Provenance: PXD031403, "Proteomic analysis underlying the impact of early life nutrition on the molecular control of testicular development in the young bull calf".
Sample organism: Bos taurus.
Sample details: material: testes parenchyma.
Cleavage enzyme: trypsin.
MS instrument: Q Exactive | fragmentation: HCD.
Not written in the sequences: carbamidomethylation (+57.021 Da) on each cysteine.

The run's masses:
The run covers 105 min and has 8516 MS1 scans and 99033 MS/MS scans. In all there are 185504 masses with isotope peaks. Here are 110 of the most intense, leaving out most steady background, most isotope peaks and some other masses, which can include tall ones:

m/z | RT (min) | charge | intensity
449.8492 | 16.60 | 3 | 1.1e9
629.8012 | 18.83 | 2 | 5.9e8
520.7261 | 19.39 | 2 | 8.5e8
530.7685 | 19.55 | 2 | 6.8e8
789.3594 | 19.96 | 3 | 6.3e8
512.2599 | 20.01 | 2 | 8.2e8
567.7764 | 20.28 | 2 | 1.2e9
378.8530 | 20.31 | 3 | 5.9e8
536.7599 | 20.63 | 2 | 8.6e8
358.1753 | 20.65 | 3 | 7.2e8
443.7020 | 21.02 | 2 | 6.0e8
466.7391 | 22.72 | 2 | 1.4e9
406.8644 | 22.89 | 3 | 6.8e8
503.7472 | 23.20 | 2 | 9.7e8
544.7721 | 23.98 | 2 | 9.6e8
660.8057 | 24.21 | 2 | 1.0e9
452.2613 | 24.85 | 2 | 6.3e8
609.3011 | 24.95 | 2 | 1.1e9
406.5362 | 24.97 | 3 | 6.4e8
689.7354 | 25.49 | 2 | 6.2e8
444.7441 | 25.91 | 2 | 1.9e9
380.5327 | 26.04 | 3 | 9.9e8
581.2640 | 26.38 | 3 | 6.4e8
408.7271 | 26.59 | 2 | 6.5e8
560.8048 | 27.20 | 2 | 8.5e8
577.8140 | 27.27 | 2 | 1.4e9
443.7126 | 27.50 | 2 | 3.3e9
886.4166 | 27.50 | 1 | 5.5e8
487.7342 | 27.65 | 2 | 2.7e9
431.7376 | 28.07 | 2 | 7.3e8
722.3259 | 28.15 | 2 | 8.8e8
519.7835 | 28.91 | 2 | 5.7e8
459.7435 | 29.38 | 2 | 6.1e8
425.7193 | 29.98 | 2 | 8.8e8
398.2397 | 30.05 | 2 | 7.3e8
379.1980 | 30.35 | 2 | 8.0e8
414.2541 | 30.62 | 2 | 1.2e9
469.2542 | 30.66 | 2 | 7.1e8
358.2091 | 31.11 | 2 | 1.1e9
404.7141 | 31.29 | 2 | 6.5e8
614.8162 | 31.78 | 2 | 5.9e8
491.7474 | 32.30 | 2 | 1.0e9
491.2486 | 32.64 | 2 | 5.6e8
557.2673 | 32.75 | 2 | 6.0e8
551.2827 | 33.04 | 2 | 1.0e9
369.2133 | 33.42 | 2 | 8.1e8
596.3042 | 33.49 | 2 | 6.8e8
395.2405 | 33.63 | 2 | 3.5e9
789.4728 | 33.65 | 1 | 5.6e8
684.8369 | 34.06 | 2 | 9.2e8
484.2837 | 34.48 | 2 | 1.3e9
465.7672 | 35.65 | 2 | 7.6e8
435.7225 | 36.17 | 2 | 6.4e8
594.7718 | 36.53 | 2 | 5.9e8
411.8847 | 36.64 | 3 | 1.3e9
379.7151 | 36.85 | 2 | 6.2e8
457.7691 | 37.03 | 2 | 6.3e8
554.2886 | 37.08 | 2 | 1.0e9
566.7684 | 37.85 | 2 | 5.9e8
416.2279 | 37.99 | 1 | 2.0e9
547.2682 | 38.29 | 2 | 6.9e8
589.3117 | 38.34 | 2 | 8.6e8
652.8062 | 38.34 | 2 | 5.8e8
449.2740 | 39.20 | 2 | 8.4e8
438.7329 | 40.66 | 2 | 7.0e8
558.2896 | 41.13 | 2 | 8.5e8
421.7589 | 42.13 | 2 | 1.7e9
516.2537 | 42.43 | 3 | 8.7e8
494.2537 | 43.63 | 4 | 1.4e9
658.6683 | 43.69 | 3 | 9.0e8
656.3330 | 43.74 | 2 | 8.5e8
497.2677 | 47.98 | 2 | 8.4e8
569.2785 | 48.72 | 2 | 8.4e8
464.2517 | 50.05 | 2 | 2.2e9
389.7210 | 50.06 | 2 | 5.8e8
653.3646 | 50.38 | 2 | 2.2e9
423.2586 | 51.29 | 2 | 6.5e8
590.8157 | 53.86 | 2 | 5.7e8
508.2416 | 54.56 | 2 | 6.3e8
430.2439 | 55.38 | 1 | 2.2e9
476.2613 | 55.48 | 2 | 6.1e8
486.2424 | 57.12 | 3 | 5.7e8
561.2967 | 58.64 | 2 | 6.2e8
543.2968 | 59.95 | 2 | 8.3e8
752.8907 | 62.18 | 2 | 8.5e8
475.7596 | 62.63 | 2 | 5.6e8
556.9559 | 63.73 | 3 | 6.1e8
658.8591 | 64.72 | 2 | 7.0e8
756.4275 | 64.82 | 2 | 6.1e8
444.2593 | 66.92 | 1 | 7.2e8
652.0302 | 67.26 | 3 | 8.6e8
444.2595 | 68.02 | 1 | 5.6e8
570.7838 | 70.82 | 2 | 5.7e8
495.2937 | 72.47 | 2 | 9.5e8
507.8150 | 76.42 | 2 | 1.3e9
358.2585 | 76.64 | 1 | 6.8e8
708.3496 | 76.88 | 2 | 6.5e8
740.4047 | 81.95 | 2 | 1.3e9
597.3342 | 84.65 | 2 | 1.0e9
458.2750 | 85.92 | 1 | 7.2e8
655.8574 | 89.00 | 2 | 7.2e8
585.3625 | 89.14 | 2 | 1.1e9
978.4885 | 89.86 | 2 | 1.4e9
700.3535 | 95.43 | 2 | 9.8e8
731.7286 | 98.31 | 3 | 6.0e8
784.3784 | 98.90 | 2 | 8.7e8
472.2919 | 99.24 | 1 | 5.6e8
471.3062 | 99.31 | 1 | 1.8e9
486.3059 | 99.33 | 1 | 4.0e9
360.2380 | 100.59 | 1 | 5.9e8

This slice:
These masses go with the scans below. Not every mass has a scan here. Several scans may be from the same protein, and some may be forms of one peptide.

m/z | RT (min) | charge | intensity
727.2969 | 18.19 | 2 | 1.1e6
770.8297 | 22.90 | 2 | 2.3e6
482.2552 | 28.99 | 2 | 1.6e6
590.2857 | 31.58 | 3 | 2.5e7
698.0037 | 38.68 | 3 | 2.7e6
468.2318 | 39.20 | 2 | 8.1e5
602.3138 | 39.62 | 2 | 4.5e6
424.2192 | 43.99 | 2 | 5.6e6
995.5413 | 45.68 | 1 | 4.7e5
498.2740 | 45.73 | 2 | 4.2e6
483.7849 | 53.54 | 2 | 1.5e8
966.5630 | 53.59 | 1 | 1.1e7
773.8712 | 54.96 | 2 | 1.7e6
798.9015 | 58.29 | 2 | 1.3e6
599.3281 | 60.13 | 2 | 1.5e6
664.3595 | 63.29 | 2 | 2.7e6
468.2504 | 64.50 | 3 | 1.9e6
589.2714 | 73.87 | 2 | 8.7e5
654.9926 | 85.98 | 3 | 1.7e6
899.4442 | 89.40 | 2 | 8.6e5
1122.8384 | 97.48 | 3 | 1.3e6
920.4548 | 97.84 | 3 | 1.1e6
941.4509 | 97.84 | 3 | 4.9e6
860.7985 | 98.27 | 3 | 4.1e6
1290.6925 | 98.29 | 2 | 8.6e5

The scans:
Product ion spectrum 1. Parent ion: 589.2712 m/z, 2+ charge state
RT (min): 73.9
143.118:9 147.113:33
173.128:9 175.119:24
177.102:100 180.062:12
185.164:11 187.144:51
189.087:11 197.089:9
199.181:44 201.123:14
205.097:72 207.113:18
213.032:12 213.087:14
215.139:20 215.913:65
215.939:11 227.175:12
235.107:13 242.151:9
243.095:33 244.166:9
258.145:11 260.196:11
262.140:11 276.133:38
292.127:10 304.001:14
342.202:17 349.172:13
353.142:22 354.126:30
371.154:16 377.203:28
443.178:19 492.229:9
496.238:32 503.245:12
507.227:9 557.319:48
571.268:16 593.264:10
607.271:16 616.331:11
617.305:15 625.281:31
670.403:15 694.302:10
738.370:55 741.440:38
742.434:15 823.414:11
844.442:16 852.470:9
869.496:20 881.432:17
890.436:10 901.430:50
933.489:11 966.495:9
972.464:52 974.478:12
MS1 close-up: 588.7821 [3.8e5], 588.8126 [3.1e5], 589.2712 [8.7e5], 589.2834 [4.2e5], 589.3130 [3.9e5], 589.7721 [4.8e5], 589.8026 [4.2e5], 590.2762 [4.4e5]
Peptide: no reliable match
Some peaks fit a peptide that may have been co-isolated: GFAYIEFSDK, 2+, precursor 588.78. Ions: 147.113 -> y1+, 205.097 -> b2+, 262.140 -> y2+, 276.133 -> b3+, 349.172 -> y3+, 496.238 -> y4+, 625.281 -> y5+, 738.370 -> y6+, 901.430 -> y7+, 972.464 -> y8+

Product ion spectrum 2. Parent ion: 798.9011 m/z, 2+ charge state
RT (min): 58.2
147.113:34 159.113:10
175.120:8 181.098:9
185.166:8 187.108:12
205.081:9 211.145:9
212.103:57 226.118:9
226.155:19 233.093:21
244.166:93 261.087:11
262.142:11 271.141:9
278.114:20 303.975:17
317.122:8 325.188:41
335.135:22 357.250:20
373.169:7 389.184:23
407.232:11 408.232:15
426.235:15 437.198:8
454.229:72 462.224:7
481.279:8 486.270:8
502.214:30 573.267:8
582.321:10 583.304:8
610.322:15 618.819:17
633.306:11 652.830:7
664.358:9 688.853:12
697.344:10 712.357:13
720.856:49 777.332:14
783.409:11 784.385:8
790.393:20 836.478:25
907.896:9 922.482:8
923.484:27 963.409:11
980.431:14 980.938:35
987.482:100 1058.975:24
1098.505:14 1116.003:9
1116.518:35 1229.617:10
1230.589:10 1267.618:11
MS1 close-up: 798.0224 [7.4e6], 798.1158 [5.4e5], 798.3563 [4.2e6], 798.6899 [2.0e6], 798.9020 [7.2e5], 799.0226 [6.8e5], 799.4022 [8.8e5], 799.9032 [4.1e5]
Peptide: GVPNLEPIKM[Oxidation]PEAGE
Confidence in the match: probable, 95%
Assignments: 205.081 -> y2+, 502.214 -> y5+, 777.332 -> y7+, 987.482 -> y9+, 1116.518 -> y10+, 1229.617 -> y11+, 720.856 -> y13++, 481.279 -> b5+, 610.322 -> b6+, 437.198 -> y8-NH3++, 923.484 -> y9-CH4SO+, 1098.505 -> y10-H2O+, 688.853 -> y13-CH4SO++, 652.830 -> b12-NH3++, 226.155 -> a3+, 582.321 -> a6+, 790.393 -> precursor-NH3++, 325.188 -> int PNL, 454.229 -> int PNLE

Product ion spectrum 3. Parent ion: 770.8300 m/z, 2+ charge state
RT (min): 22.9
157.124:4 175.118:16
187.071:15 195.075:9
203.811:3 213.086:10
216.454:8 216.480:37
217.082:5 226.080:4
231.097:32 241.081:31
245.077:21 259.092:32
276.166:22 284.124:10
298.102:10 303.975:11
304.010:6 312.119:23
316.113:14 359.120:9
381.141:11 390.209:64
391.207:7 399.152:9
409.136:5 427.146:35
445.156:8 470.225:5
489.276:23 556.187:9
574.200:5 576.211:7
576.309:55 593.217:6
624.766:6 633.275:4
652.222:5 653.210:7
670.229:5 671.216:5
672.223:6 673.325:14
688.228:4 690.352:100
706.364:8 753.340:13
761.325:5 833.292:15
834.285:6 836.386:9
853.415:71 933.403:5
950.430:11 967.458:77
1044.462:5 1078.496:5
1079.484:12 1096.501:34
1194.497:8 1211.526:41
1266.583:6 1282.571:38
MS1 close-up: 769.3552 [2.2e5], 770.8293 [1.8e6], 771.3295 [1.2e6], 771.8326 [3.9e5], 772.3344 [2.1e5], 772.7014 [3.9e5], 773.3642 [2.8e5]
Peptide: EEADENYNSVNTR
Confidence in the match: confident, 99%
Assignments: 175.118 -> y1+, 276.166 -> y2+, 390.209 -> y3+, 489.276 -> y4+, 576.309 -> y5+, 690.352 -> y6+, 853.415 -> y7+, 967.458 -> y8+, 1096.501 -> y9+, 1211.526 -> y10+, 1282.571 -> y11+, 259.092 -> b2+, 445.156 -> b4+, 574.200 -> b5+, 673.325 -> y6-NH3+, 836.386 -> y7-NH3+, 950.430 -> y8-NH3+, 1078.496 -> y9-H2O+, 1079.484 -> y9-NH3+, 1194.497 -> y10-NH3+, 633.275 -> y11-NH3++, 241.081 -> b2-H2O+, 312.119 -> b3-H2O+, 427.146 -> b4-H2O+, 556.187 -> b5-H2O+, 670.229 -> b6-H2O+, 671.216 -> b6-NH3+, 833.292 -> b7-H2O+, 834.285 -> b7-NH3+, 231.097 -> a2+, 187.071 -> int AD, 217.082 -> int DE-CO, 245.077 -> int DE, 298.102 -> int EAD-H2O, 316.113 -> int EAD, 359.120 -> int DEN

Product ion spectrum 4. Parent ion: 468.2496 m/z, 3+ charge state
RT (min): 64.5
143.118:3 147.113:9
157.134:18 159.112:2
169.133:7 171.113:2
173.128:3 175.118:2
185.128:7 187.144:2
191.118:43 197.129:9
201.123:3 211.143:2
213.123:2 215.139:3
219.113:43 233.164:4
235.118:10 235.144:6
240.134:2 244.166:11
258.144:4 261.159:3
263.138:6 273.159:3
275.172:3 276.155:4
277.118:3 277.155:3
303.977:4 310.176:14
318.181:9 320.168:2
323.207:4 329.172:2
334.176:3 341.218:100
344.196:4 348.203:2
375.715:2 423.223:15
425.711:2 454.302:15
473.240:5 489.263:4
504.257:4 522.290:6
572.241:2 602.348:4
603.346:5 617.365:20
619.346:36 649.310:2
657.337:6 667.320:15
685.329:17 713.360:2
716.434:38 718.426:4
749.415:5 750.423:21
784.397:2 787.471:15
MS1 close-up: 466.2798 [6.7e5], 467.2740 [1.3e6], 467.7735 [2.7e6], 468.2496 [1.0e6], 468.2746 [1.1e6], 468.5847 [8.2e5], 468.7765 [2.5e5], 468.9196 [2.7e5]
Peptide: PHISSYVPVFEK
Confidence in the match: confident, 99%
Assignments: 147.113 -> y1+, 276.155 -> y2+, 423.223 -> y3+, 522.290 -> y4+, 619.346 -> y5+, 310.176 -> y5++, 235.118 -> b2+, 348.203 -> b3+, 685.329 -> b6+, 784.397 -> b7+, 258.144 -> y2-H2O+, 504.257 -> b5-H2O+, 667.320 -> b6-H2O+, 657.337 -> a6+, 344.196 -> int PVF, 473.240 -> int PVFE

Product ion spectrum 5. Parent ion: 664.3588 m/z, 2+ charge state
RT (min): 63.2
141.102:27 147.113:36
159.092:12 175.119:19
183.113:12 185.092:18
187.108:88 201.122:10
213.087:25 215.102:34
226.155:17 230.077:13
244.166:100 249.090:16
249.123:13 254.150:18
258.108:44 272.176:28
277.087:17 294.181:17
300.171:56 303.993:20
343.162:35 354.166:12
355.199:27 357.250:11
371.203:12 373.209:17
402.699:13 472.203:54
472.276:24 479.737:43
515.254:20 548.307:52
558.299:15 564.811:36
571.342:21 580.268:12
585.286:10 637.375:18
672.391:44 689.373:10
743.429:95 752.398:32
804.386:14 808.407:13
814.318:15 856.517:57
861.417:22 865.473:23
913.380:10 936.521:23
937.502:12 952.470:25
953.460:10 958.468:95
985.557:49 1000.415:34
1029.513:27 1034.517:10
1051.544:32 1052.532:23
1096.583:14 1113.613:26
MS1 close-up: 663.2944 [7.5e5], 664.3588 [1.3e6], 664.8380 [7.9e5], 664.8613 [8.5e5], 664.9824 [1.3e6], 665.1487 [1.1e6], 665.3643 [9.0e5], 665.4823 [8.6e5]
Peptide: DVQEIATVVEPK
Confidence in the match: confident, 99%
Assignments: 147.113 -> y1+, 244.166 -> y2+, 373.209 -> y3+, 472.276 -> y4+, 571.342 -> y5+, 672.391 -> y6+, 743.429 -> y7+, 856.517 -> y8+, 985.557 -> y9+, 1113.613 -> y10+, 215.102 -> b2+, 343.162 -> b3+, 472.203 -> b4+, 585.286 -> b5+, 226.155 -> y2-H2O+, 355.199 -> y3-H2O+, 1096.583 -> y10-NH3+, 548.307 -> y10-H2O++, 937.502 -> b9-H2O+, 187.108 -> a2+, 183.113 -> int TV-H2O, 201.122 -> int TV, 258.108 -> int QE

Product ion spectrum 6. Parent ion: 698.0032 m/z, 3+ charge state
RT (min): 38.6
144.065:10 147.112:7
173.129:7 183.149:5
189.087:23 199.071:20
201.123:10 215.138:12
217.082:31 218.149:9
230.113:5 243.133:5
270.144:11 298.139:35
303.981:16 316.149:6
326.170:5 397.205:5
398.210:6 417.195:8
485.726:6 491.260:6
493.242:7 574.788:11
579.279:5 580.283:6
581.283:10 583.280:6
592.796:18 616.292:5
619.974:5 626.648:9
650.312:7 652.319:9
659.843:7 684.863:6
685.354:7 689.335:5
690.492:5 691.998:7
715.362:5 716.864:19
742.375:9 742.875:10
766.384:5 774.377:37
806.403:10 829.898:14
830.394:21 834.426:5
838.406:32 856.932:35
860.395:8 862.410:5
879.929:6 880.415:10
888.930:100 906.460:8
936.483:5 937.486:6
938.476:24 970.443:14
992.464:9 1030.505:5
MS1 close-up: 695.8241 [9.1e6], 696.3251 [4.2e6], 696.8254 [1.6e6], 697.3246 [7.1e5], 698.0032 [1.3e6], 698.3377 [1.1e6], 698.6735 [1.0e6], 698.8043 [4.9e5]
Peptide: DTVTQDNGIRPSSLDQM[Oxidation]AK
Confidence in the match: confident, 99%
Assignments: 147.112 -> y1+, 218.149 -> y2+, 493.242 -> y4+, 992.464 -> y9+, 574.788 -> y10++, 659.843 -> y12++, 716.864 -> y13++, 774.377 -> y14++, 838.406 -> y15++, 888.930 -> y16++, 938.476 -> y17++, 217.082 -> b2+, 316.149 -> b3+, 417.195 -> b4+, 742.875 -> b14++, 201.123 -> y2-NH3+, 684.863 -> y13-CH4SO++, 742.375 -> y14-CH4SO++, 806.403 -> y15-CH4SO++, 829.898 -> y15-NH3++, 856.932 -> y16-CH4SO++, 879.929 -> y16-H2O++, 880.415 -> y16-NH3++, 906.460 -> y17-CH4SO++, 199.071 -> b2-H2O+, 298.139 -> b3-H2O+, 189.087 -> a2+, 691.998 -> precursor-H2O+++, 230.113 -> int TQ, 830.394 -> y15-NH3++ isotope

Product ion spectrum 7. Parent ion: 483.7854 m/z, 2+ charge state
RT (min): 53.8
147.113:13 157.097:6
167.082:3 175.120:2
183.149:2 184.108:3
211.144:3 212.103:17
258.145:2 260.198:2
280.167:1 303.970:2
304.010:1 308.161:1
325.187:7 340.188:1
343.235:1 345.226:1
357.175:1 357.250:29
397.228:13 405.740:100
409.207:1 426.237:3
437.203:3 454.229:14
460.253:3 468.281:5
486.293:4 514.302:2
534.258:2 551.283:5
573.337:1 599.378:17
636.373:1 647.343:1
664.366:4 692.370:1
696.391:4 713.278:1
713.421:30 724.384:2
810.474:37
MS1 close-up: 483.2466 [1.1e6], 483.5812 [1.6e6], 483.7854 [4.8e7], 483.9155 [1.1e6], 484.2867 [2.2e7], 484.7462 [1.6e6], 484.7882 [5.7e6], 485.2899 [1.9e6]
Compared with scan 2, the neutral mass is about 630.23 Da lighter. Moved by the same mass, divided by the ion's charge: scan 2's y9+ to 357.250 (y3+ here), y10+ to 486.293 (y4+ here), y11+ to 599.378 (y5+ here), y13++ to 405.740 (y7++ here).
Peptide: GVPNLEPIK
Confidence in the match: confident, 99%
Assignments: 147.113 -> y1+, 260.198 -> y2+, 357.250 -> y3+, 486.293 -> y4+, 599.378 -> y5+, 713.421 -> y6+, 810.474 -> y7+, 405.740 -> y7++, 157.097 -> b2+, 468.281 -> y4-H2O+, 696.391 -> y6-NH3+, 397.228 -> y7-NH3++, 183.149 -> int PI-CO, 184.108 -> int PN-CO, 211.144 -> int PI, 212.103 -> int PN, 325.187 -> int PNL, 340.188 -> int LEP, 357.175 -> int NLE, 454.229 -> int PNLE, 551.283 -> int PNLEP, 664.366 -> int PNLEPI

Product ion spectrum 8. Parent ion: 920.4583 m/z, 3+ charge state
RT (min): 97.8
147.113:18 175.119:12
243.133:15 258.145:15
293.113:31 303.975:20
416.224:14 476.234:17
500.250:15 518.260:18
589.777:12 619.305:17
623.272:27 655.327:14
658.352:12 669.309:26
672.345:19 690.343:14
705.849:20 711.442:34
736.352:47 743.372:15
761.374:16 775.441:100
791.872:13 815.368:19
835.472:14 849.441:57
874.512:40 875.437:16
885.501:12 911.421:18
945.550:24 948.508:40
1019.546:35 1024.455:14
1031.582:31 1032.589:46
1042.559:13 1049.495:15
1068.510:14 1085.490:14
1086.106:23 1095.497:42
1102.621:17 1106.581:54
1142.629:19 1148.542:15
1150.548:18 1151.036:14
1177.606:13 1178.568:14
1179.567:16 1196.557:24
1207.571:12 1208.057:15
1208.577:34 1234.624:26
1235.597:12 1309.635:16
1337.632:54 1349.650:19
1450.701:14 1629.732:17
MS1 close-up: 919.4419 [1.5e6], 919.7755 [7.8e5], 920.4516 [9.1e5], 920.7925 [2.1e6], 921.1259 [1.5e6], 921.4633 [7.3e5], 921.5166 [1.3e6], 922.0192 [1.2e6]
Peptide: PYGTVTAANSSFLTDGASAVLIM[Oxidation]AEEK
Confidence in the match: probable, 90%
Assignments: 147.113 -> y1+, 476.234 -> y4+, 623.272 -> y5+, 736.352 -> y6+, 849.441 -> y7+, 948.508 -> y8+, 1019.546 -> y9+, 1106.581 -> y10+, 1177.606 -> y11+, 1234.624 -> y12+, 1349.650 -> y13+, 1450.701 -> y14+, 518.260 -> b5+, 619.305 -> b6+, 690.343 -> b7+, 761.374 -> b8+, 875.437 -> b9+, 1049.495 -> b11+, 1196.557 -> b12+, 1309.635 -> b13+, 258.145 -> y2-H2O+, 416.224 -> y7-H2O++, 500.250 -> b5-H2O+, 672.345 -> b7-H2O+, 743.372 -> b8-H2O+, 1178.568 -> b12-H2O+, 1179.567 -> b12-H2O+ isotope

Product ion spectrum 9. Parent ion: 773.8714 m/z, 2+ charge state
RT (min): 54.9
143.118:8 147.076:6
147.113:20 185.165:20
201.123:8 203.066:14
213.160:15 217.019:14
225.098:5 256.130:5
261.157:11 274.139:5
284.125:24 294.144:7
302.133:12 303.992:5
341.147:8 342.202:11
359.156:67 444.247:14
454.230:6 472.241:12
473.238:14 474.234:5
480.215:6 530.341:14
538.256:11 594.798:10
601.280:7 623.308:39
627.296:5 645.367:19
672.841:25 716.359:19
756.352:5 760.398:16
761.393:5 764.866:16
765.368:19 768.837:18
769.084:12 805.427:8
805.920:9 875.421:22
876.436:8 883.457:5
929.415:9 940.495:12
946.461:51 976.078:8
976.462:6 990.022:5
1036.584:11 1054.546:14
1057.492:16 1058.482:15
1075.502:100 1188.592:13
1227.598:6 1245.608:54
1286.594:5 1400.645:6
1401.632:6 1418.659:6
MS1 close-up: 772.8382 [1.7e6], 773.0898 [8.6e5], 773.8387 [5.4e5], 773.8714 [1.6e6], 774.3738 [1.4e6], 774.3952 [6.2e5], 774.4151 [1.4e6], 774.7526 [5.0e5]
Peptide: unassigned

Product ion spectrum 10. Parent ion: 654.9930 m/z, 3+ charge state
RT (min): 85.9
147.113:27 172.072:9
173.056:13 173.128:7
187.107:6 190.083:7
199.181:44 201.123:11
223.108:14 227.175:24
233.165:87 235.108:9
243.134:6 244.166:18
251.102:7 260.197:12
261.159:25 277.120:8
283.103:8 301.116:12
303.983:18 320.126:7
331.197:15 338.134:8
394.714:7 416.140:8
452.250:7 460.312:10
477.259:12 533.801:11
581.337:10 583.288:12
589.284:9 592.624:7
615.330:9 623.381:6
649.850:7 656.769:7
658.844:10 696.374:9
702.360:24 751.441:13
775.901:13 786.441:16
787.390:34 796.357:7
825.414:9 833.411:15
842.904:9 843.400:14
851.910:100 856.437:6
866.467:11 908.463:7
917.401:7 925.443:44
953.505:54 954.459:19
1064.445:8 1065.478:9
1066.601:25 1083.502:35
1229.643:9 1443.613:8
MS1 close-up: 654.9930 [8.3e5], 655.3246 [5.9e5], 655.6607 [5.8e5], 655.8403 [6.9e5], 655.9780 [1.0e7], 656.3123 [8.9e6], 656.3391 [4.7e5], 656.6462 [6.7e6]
Peptide: LFECDRDQLYYSLLK
Confidence in the match: confident, 99%
Assignments: 147.113 -> y1+, 260.197 -> y2+, 460.312 -> y4+, 623.381 -> y5+, 786.441 -> y6+, 649.850 -> y10++, 787.390 -> y12++, 851.910 -> y13++, 925.443 -> y14++, 261.159 -> b2+, 1064.445 -> b8+, 842.904 -> y13-H2O++, 233.165 -> a2+, 843.400 -> y13-H2O++ isotope

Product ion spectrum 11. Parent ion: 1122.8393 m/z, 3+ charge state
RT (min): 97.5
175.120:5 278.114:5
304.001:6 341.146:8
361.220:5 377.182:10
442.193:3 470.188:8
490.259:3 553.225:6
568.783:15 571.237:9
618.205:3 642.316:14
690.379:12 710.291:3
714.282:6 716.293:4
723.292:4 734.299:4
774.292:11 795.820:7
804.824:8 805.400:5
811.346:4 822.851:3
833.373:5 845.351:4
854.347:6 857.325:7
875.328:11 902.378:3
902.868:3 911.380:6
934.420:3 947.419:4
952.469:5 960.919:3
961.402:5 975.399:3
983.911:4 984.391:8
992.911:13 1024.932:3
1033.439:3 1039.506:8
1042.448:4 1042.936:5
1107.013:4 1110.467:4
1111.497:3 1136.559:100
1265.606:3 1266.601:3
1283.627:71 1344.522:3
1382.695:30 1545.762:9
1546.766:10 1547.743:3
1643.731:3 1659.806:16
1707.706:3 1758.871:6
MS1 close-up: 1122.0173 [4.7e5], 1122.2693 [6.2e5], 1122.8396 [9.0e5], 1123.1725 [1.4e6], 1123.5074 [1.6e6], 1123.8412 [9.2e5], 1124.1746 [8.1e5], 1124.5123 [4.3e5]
Peptide: GM[Oxidation]HEM[Oxidation]GVTPDQETYVNYVFPSFDSIESVR
Confidence in the match: confident, 99%
Assignments: 175.120 -> y1+, 361.220 -> y3+, 490.259 -> y4+, 690.379 -> y6+, 805.400 -> y7+, 952.469 -> y8+, 1039.506 -> y9+, 1136.559 -> y10+, 568.783 -> y10++, 1283.627 -> y11+, 642.316 -> y11++, 1382.695 -> y12+, 1545.762 -> y13+, 1659.806 -> y14+, 1758.871 -> y15+, 618.205 -> b5+, 774.292 -> b7+, 875.328 -> b8+, 1344.522 -> b12+, 723.292 -> b13++, 804.824 -> b14++, 1707.706 -> b15+, 854.347 -> b15++, 911.380 -> b16++, 992.911 -> b17++, 1042.448 -> b18++, 1265.606 -> y11-H2O+, 1266.601 -> y11-NH3+, 710.291 -> b7-CH4SO+, 811.346 -> b8-CH4SO+, 857.325 -> b8-H2O+, 714.282 -> b13-H2O++, 795.820 -> b14-H2O++, 845.351 -> b15-H2O++, 902.378 -> b16-H2O++, 902.868 -> b16-NH3++, 983.911 -> b17-H2O++, 984.391 -> b17-NH3++, 1033.439 -> b18-H2O++, 278.114 -> int NY, 341.146 -> int PDQ, 377.182 -> int YVN, 442.193 -> int TPDQ, 470.188 -> int PDQE, 571.237 -> int PDQET, 734.299 -> int PDQETY, 1546.766 -> y13+ isotope

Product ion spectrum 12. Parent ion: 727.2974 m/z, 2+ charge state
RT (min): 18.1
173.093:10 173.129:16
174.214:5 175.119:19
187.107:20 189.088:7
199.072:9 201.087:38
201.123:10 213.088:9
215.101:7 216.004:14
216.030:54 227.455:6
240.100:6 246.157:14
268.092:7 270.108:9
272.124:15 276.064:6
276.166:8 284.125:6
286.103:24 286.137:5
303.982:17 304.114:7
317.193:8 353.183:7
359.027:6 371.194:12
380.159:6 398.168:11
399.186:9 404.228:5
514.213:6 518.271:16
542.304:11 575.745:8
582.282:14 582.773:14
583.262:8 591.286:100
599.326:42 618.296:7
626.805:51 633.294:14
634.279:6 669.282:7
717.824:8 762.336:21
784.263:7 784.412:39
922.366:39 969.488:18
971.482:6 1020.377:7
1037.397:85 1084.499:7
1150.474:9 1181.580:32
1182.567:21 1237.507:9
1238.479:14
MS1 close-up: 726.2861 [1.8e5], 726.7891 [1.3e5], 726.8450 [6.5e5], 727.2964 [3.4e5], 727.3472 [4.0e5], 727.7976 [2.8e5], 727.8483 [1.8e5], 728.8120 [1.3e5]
Peptide: ESSIDCEDNQTR
Confidence in the match: confident, 99%
Assignments: 175.119 -> y1+, 276.166 -> y2+, 404.228 -> y3+, 518.271 -> y4+, 633.294 -> y5+, 762.336 -> y6+, 922.366 -> y7+, 1037.397 -> y8+, 1150.474 -> y9+, 575.745 -> y9++, 1237.507 -> y10+, 304.114 -> b3+, 1020.377 -> y8-NH3+, 199.072 -> b2-H2O+, 286.103 -> b3-H2O+, 399.186 -> b4-H2O+, 514.213 -> b5-H2O+, 189.088 -> a2+
Probable co-eluting peptide: AEAPDGQGQGPQAAR, 2+, precursor 726.84. Ions: 201.087 -> b2+, 246.157 -> y2+, 272.124 -> b3+, 317.193 -> y3+, 542.304 -> y5+, 599.326 -> y6+, 669.282 -> b7+, 969.488 -> y10+

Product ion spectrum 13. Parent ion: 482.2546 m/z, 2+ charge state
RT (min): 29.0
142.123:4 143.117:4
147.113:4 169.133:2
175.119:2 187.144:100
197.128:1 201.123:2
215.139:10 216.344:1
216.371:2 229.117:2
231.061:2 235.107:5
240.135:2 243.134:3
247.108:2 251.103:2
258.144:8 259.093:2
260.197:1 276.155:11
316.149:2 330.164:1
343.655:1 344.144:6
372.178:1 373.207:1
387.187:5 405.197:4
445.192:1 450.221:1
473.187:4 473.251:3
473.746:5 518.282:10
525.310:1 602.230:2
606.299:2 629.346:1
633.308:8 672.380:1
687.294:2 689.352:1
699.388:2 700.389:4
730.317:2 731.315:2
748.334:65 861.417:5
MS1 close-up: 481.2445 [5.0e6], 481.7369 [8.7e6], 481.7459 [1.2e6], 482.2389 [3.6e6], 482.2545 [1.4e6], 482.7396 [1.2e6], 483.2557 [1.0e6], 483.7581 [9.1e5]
Peptide: QYFHQLK
Confidence in the match: probable, 90%
Assignments: 147.113 -> y1+, 260.197 -> y2+, 525.310 -> y4+, 672.380 -> y5+, 687.294 -> b5-NH3+, 343.655 -> b5-H2O++, 344.144 -> b5-NH3++, 473.251 -> precursor-H2O++, 473.746 -> precursor-NH3++
Probable co-eluting peptide: TIDDLEEK, 2+, precursor 481.74. Ions: 215.139 -> b2+, 276.155 -> y2+, 330.164 -> b3+, 405.197 -> y3+, 445.192 -> b4+, 518.282 -> y4+, 633.308 -> y5+, 748.334 -> y6+, 861.417 -> y7+

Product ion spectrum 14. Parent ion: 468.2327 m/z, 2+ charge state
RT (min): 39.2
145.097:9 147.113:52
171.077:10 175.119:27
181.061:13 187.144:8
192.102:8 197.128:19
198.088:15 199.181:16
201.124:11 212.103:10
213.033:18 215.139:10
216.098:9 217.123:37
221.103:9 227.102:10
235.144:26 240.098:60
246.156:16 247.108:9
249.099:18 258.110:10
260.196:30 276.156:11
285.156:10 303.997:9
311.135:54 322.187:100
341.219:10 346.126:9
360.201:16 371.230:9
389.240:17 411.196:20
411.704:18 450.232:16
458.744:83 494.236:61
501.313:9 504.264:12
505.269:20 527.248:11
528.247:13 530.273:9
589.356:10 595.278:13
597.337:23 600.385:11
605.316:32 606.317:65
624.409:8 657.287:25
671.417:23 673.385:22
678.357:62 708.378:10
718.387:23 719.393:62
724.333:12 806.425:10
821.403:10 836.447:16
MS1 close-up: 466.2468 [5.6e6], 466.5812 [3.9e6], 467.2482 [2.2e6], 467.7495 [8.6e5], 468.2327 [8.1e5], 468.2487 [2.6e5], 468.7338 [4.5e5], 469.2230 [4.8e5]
Peptide: EQALGDFR
Confidence in the match: confident, 99%
Assignments: 175.119 -> y1+, 322.187 -> y2+, 494.236 -> y4+, 678.357 -> y6+, 258.110 -> b2+, 240.098 -> b2-H2O+, 311.135 -> b3-H2O+

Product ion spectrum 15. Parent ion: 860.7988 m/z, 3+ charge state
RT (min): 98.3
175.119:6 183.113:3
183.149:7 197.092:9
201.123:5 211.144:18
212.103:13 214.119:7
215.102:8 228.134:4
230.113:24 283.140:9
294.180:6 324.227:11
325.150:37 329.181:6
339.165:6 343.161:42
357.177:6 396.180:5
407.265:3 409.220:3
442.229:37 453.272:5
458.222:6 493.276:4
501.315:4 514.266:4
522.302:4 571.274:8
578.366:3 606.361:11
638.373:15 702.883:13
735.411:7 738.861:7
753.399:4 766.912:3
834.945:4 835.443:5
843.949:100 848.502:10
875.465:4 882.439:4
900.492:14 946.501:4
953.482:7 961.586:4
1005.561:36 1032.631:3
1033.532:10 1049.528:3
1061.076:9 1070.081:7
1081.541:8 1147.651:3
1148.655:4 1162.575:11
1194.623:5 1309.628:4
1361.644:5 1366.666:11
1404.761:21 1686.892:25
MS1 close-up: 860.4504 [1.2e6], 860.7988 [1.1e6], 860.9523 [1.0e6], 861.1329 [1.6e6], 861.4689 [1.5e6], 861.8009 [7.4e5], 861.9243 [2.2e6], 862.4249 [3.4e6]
Peptide: [Acetyl]-ATQVEPLLPGGAPLLQAEDHGGLVR
Confidence in the match: confident, 99%
Assignments: 175.119 -> y1+, 501.315 -> y5+, 638.373 -> y6+, 753.399 -> y7+, 882.439 -> y8+, 953.482 -> y9+, 1081.541 -> y10+, 1194.623 -> y11+, 1404.761 -> y13+, 702.883 -> y13++, 766.912 -> y15++, 1686.892 -> y17+, 843.949 -> y17++, 900.492 -> y18++, 1005.561 -> y20++, 1070.081 -> y21++, 215.102 -> b2+, 343.161 -> b3+, 442.229 -> b4+, 571.274 -> b5+, 834.945 -> y17-H2O++, 835.443 -> y17-NH3++, 1061.076 -> y21-H2O++, 197.092 -> b2-H2O+, 325.150 -> b3-H2O+, 183.149 -> int PL-CO, 211.144 -> int PL, 212.103 -> int PGG, 230.113 -> int TQ, 283.140 -> int PGGA, 324.227 -> int PLL, 339.165 -> int QVE-H2O, 357.177 -> int QVE, 453.272 -> int EPLL, 458.222 -> int TQVE, 493.276 -> int PGGAPL
Probable co-eluting peptide: GLGTDEDAIINVLAYR, 2+, precursor 860.45. Ions: 228.134 -> b3+, 329.181 -> b4+, 409.220 -> y3+, 522.302 -> y4+, 735.411 -> y6+, 848.502 -> y7+, 961.586 -> y8+, 1147.651 -> y10+

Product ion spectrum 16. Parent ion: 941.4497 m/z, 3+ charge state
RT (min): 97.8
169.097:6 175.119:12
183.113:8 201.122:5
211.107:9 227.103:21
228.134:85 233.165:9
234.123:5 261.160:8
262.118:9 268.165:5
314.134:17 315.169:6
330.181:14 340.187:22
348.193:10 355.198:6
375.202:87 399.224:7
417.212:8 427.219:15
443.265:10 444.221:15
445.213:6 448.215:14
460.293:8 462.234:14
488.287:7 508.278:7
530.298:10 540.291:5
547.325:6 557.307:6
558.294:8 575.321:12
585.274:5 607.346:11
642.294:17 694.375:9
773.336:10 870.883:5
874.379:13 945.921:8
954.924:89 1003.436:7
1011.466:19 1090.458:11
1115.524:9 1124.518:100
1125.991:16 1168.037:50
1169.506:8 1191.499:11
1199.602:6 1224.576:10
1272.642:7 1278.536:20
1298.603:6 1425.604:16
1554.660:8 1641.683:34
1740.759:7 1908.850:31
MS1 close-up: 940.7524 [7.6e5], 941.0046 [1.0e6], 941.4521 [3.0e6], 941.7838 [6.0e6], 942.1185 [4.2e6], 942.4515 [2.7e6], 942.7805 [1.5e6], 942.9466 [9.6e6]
Peptide: LNFLSPELPAVSEFSTSETMGHSADR
Confidence in the match: confident, 99%
Assignments: 175.119 -> y1+, 448.215 -> y4+, 585.274 -> y5+, 642.294 -> y6+, 773.336 -> y7+, 874.379 -> y8+, 1003.436 -> y9+, 1090.458 -> y10+, 1191.499 -> y11+, 1278.536 -> y12+, 1425.604 -> y13+, 1554.660 -> y14+, 1641.683 -> y15+, 1740.759 -> y16+, 870.883 -> y16++, 1908.850 -> y18+, 954.924 -> y18++, 1011.466 -> y19++, 1124.518 -> y21++, 1168.037 -> y22++, 1224.576 -> y23++, 228.134 -> b2+, 375.202 -> b3+, 488.287 -> b4+, 575.321 -> b5+, 945.921 -> y18-H2O++, 211.107 -> b2-NH3+, 557.307 -> b5-H2O+, 558.294 -> b5-NH3+, 460.293 -> a4+, 547.325 -> a5+, 169.097 -> int PA, 183.113 -> int LS-H2O, 201.122 -> int LS, 227.103 -> int PE, 233.165 -> int FL-CO, 234.123 -> int NF-CO, 261.160 -> int FL, 262.118 -> int NF, 268.165 -> int PAV, 314.134 -> int SPE, 330.181 -> int FLS-H2O, 340.187 -> int PEL, 348.193 -> int FLS, 355.198 -> int PAVS, 427.219 -> int LSPE, 462.234 -> int NFLS, 508.278 -> int PELPA, 607.346 -> int PELPAV

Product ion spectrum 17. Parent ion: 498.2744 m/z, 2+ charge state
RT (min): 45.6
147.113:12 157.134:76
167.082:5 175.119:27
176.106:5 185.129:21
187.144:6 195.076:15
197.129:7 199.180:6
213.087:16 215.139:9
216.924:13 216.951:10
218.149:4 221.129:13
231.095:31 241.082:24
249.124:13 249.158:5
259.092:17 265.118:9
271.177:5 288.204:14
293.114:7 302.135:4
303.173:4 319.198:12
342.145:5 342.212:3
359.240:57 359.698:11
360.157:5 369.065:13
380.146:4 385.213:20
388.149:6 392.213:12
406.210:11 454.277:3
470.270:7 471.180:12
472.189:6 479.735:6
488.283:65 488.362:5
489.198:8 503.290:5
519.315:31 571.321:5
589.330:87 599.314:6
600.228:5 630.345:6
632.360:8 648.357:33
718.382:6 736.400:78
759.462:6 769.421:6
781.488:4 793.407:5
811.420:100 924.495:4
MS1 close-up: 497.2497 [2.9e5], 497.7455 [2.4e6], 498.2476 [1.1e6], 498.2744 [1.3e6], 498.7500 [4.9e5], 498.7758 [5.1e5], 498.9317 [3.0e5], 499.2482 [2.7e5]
Peptide: ALYESLTAK
Confidence in the match: confident, 99%
Assignments: 147.113 -> y1+, 218.149 -> y2+, 319.198 -> y3+, 519.315 -> y5+, 648.357 -> y6+, 811.420 -> y7+, 406.210 -> y7++, 924.495 -> y8+, 185.129 -> b2+, 630.345 -> y6-H2O+, 793.407 -> y7-H2O+, 157.134 -> a2+, 380.146 -> int YES
Probable co-eluting peptide: EEFTEALR, 2+, precursor 497.75. Ions: 175.119 -> y1+, 259.092 -> b2+, 288.204 -> y2+, 359.240 -> y3+, 488.283 -> y4+, 589.330 -> y5+, 736.400 -> y6+

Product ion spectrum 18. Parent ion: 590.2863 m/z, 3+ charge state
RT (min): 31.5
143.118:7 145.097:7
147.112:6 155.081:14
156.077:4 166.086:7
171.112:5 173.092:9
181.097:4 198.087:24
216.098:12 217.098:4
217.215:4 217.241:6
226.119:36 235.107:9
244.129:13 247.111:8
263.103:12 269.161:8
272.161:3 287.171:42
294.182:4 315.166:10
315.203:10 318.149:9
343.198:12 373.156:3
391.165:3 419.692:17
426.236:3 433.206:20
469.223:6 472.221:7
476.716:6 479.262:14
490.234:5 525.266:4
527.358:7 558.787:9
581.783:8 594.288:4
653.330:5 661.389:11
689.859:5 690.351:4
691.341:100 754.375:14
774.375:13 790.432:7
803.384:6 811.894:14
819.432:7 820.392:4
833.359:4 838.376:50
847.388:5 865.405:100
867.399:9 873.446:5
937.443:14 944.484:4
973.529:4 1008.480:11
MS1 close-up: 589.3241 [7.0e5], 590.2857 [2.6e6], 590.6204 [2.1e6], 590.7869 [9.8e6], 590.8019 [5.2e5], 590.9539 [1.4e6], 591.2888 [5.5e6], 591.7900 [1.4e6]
Peptide: no confident match
Some peaks fit a peptide that may have been co-isolated: ATAVM[Oxidation]PDGQFK, 2+, precursor 590.79. Ions: 147.112 -> y1+, 173.092 -> b2+, 244.129 -> b3+, 294.182 -> y2+, 343.198 -> b4+, 479.262 -> y4+, 490.234 -> b5+, 594.288 -> y5+, 691.341 -> y6+, 838.376 -> y7+, 937.443 -> y8+, 1008.480 -> y9+

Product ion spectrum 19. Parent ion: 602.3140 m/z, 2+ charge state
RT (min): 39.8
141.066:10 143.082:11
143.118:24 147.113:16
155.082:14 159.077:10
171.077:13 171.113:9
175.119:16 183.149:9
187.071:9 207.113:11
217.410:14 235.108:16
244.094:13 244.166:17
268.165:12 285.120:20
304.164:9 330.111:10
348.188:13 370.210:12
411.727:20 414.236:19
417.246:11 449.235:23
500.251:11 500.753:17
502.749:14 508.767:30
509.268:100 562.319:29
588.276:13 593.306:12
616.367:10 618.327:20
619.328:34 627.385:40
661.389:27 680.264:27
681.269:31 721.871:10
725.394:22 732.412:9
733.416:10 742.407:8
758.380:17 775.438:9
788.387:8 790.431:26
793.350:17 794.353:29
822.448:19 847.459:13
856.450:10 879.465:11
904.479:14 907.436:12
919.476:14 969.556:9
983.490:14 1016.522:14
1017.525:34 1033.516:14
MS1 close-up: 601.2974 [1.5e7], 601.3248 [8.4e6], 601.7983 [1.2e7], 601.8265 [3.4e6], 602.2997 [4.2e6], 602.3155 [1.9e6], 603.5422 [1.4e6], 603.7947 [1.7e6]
Peptide: GLNEEVITGSGK
Confidence in the match: confident, 99%
Assignments: 147.113 -> y1+, 348.188 -> y4+, 449.235 -> y5+, 562.319 -> y6+, 661.389 -> y7+, 790.431 -> y8+, 919.476 -> y9+, 1033.516 -> y10+, 171.113 -> b2+, 856.450 -> b8+, 143.118 -> a2+, 593.306 -> precursor-H2O++

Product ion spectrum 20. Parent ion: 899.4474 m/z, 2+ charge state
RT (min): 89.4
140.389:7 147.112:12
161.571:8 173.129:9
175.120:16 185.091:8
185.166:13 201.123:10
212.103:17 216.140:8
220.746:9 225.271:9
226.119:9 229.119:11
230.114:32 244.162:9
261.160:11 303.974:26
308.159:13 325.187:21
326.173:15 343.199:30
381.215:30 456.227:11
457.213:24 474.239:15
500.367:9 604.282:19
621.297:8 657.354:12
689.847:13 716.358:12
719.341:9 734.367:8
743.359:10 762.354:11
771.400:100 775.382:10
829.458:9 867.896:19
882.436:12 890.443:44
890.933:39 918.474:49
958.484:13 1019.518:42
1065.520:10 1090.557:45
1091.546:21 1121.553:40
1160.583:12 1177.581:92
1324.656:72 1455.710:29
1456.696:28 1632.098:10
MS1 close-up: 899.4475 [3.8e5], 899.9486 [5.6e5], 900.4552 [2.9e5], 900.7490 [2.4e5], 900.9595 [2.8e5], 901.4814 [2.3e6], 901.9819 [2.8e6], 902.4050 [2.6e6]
Peptide: QTLMFSATFPEEIQR
Confidence in the match: confident, 99%
Assignments: 175.120 -> y1+, 771.400 -> y6+, 918.474 -> y7+, 1019.518 -> y8+, 1090.557 -> y9+, 1177.581 -> y10+, 1324.656 -> y11+, 1455.710 -> y12+, 230.114 -> b2+, 343.199 -> b3+, 474.239 -> b4+, 719.341 -> y12-H2O++, 212.103 -> b2-H2O+, 325.187 -> b3-H2O+, 326.173 -> b3-NH3+, 456.227 -> b4-H2O+, 457.213 -> b4-NH3+, 604.282 -> b5-NH3+, 762.354 -> b7-NH3+, 890.443 -> precursor-H2O++, 890.933 -> precursor-NH3++

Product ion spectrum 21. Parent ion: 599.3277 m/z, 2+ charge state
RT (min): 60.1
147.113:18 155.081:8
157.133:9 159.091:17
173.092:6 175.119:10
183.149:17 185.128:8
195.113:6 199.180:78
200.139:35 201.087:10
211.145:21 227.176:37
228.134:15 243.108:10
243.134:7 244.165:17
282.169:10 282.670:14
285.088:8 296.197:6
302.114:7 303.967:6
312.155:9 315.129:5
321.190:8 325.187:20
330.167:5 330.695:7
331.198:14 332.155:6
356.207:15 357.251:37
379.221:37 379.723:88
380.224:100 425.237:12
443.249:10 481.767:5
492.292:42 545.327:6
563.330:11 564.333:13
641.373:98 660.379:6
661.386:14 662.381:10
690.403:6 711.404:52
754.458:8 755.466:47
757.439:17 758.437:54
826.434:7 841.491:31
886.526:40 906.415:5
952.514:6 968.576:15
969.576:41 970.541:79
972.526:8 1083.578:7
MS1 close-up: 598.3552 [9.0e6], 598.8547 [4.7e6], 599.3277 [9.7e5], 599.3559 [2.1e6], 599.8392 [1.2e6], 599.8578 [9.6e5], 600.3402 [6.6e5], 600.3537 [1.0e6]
Peptide: AENQPIGDILK
Confidence in the match: probable, 90%
Assignments: 147.113 -> y1+, 545.327 -> y5+, 755.466 -> y7+, 201.087 -> b2+, 315.129 -> b3+, 173.092 -> a2+
Probable co-eluting peptide: NLPLPPPPPPR, 2+, precursor 597.85. Ions: 175.119 -> y1+, 228.134 -> b2+, 325.187 -> b3+, 563.330 -> y5+, 660.379 -> y6+, 757.439 -> y7+

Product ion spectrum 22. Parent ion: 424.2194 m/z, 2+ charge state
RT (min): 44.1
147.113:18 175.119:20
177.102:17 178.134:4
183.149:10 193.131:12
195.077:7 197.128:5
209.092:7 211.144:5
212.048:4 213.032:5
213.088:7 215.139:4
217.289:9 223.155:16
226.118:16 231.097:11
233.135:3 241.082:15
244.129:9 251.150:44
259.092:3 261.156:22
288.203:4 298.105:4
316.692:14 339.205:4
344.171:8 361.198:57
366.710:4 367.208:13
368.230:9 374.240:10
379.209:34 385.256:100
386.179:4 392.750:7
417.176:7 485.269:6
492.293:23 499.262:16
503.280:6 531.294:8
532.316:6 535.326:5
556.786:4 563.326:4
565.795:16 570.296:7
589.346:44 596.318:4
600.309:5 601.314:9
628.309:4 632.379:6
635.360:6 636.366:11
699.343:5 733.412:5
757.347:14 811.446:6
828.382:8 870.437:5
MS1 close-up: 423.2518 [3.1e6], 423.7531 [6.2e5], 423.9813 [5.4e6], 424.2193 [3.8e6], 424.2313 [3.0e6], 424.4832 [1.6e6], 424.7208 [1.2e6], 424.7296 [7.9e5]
Peptide: EEGFPIR
Confidence in the match: confident, 99%
Assignments: 175.119 -> y1+, 288.203 -> y2+, 385.256 -> y3+, 589.346 -> y5+, 259.092 -> b2+, 368.230 -> y3-NH3+, 241.082 -> b2-H2O+, 298.105 -> b3-H2O+, 231.097 -> a2+

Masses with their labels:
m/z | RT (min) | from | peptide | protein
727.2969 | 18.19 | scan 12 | ESSIDCEDNQTR | DDX4
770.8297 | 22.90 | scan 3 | EEADENYNSVNTR | STX4
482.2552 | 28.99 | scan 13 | QYFHQLK | LRPPRC
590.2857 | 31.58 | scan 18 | unknown | -
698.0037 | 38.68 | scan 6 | DTVTQDNGIRPSSLDQM[Oxidation]AK | HADHB
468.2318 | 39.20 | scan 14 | EQALGDFR | DDX4
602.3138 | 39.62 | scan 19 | GLNEEVITGSGK | DDX4
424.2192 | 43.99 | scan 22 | EEGFPIR | LRPPRC
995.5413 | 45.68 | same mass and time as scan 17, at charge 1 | ALYESLTAK | LRPPRC
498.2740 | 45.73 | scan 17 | ALYESLTAK | LRPPRC
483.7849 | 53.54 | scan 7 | GVPNLEPIK | GAGE domain-containing protein (A0A3Q1MN52)
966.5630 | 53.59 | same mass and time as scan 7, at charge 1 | GVPNLEPIK | GAGE domain-containing protein (A0A3Q1MN52)
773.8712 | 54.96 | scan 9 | unknown | -
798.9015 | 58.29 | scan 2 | GVPNLEPIKM[Oxidation]PEAGE | GAGE domain-containing protein (A0A3Q1MN52)
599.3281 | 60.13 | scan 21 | AENQPIGDILK | LRPPRC
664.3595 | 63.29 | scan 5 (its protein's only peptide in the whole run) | DVQEIATVVEPK | LLPH (rests on one peptide)
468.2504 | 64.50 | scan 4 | PHISSYVPVFEK | DDX4
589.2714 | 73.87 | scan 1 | unknown | -
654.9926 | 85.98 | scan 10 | LFECDRDQLYYSLLK | LRPPRC
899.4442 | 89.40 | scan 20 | QTLMFSATFPEEIQR | DDX4
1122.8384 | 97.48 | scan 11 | GM[Oxidation]HEM[Oxidation]GVTPDQETYVNYVFPSFDSIESVR | LRPPRC
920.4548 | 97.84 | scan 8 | PYGTVTAANSSFLTDGASAVLIM[Oxidation]AEEK | HADHB
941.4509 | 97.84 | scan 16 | LNFLSPELPAVSEFSTSETMGHSADR | HADHB
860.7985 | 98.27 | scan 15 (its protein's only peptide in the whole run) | [Acetyl]-ATQVEPLLPGGAPLLQAEDHGGLVR | LARP1 (rests on one peptide)
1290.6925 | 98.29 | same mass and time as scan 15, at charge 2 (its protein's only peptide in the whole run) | [Acetyl]-ATQVEPLLPGGAPLLQAEDHGGLVR | LARP1 (rests on one peptide)

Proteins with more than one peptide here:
- Scans 2 and 7: 2 peptides of GAGE domain-containing protein (LOC100848555, A0A3Q1MN52). These scans cover residues 91-105 of its 110 residues.
- Scans 4, 12, 14, 19 and 20: 5 peptides of Probable ATP-dependent RNA helicase DDX4 (DDX4, Q5W5U4). These scans cover residues 13-24, 114-125, 215-226, 478-492 and 582-589 of its 729 residues.
- Scans 6, 8 and 16: 3 peptides of Trifunctional enzyme subunit beta, mitochondrial (HADHB, O46629). These scans cover residues 205-230, 274-292 and 300-326 of its 475 residues.
- Scans 10, 11, 13, 17, 21 and 22: 6 peptides of Leucine-rich PPR motif-containing protein, mitochondrial (LRPPRC, A0AAA9SR44). These scans cover residues 433-439, 465-493, 617-623, 684-694, 960-974 and 1349-1357 of its 1404 residues.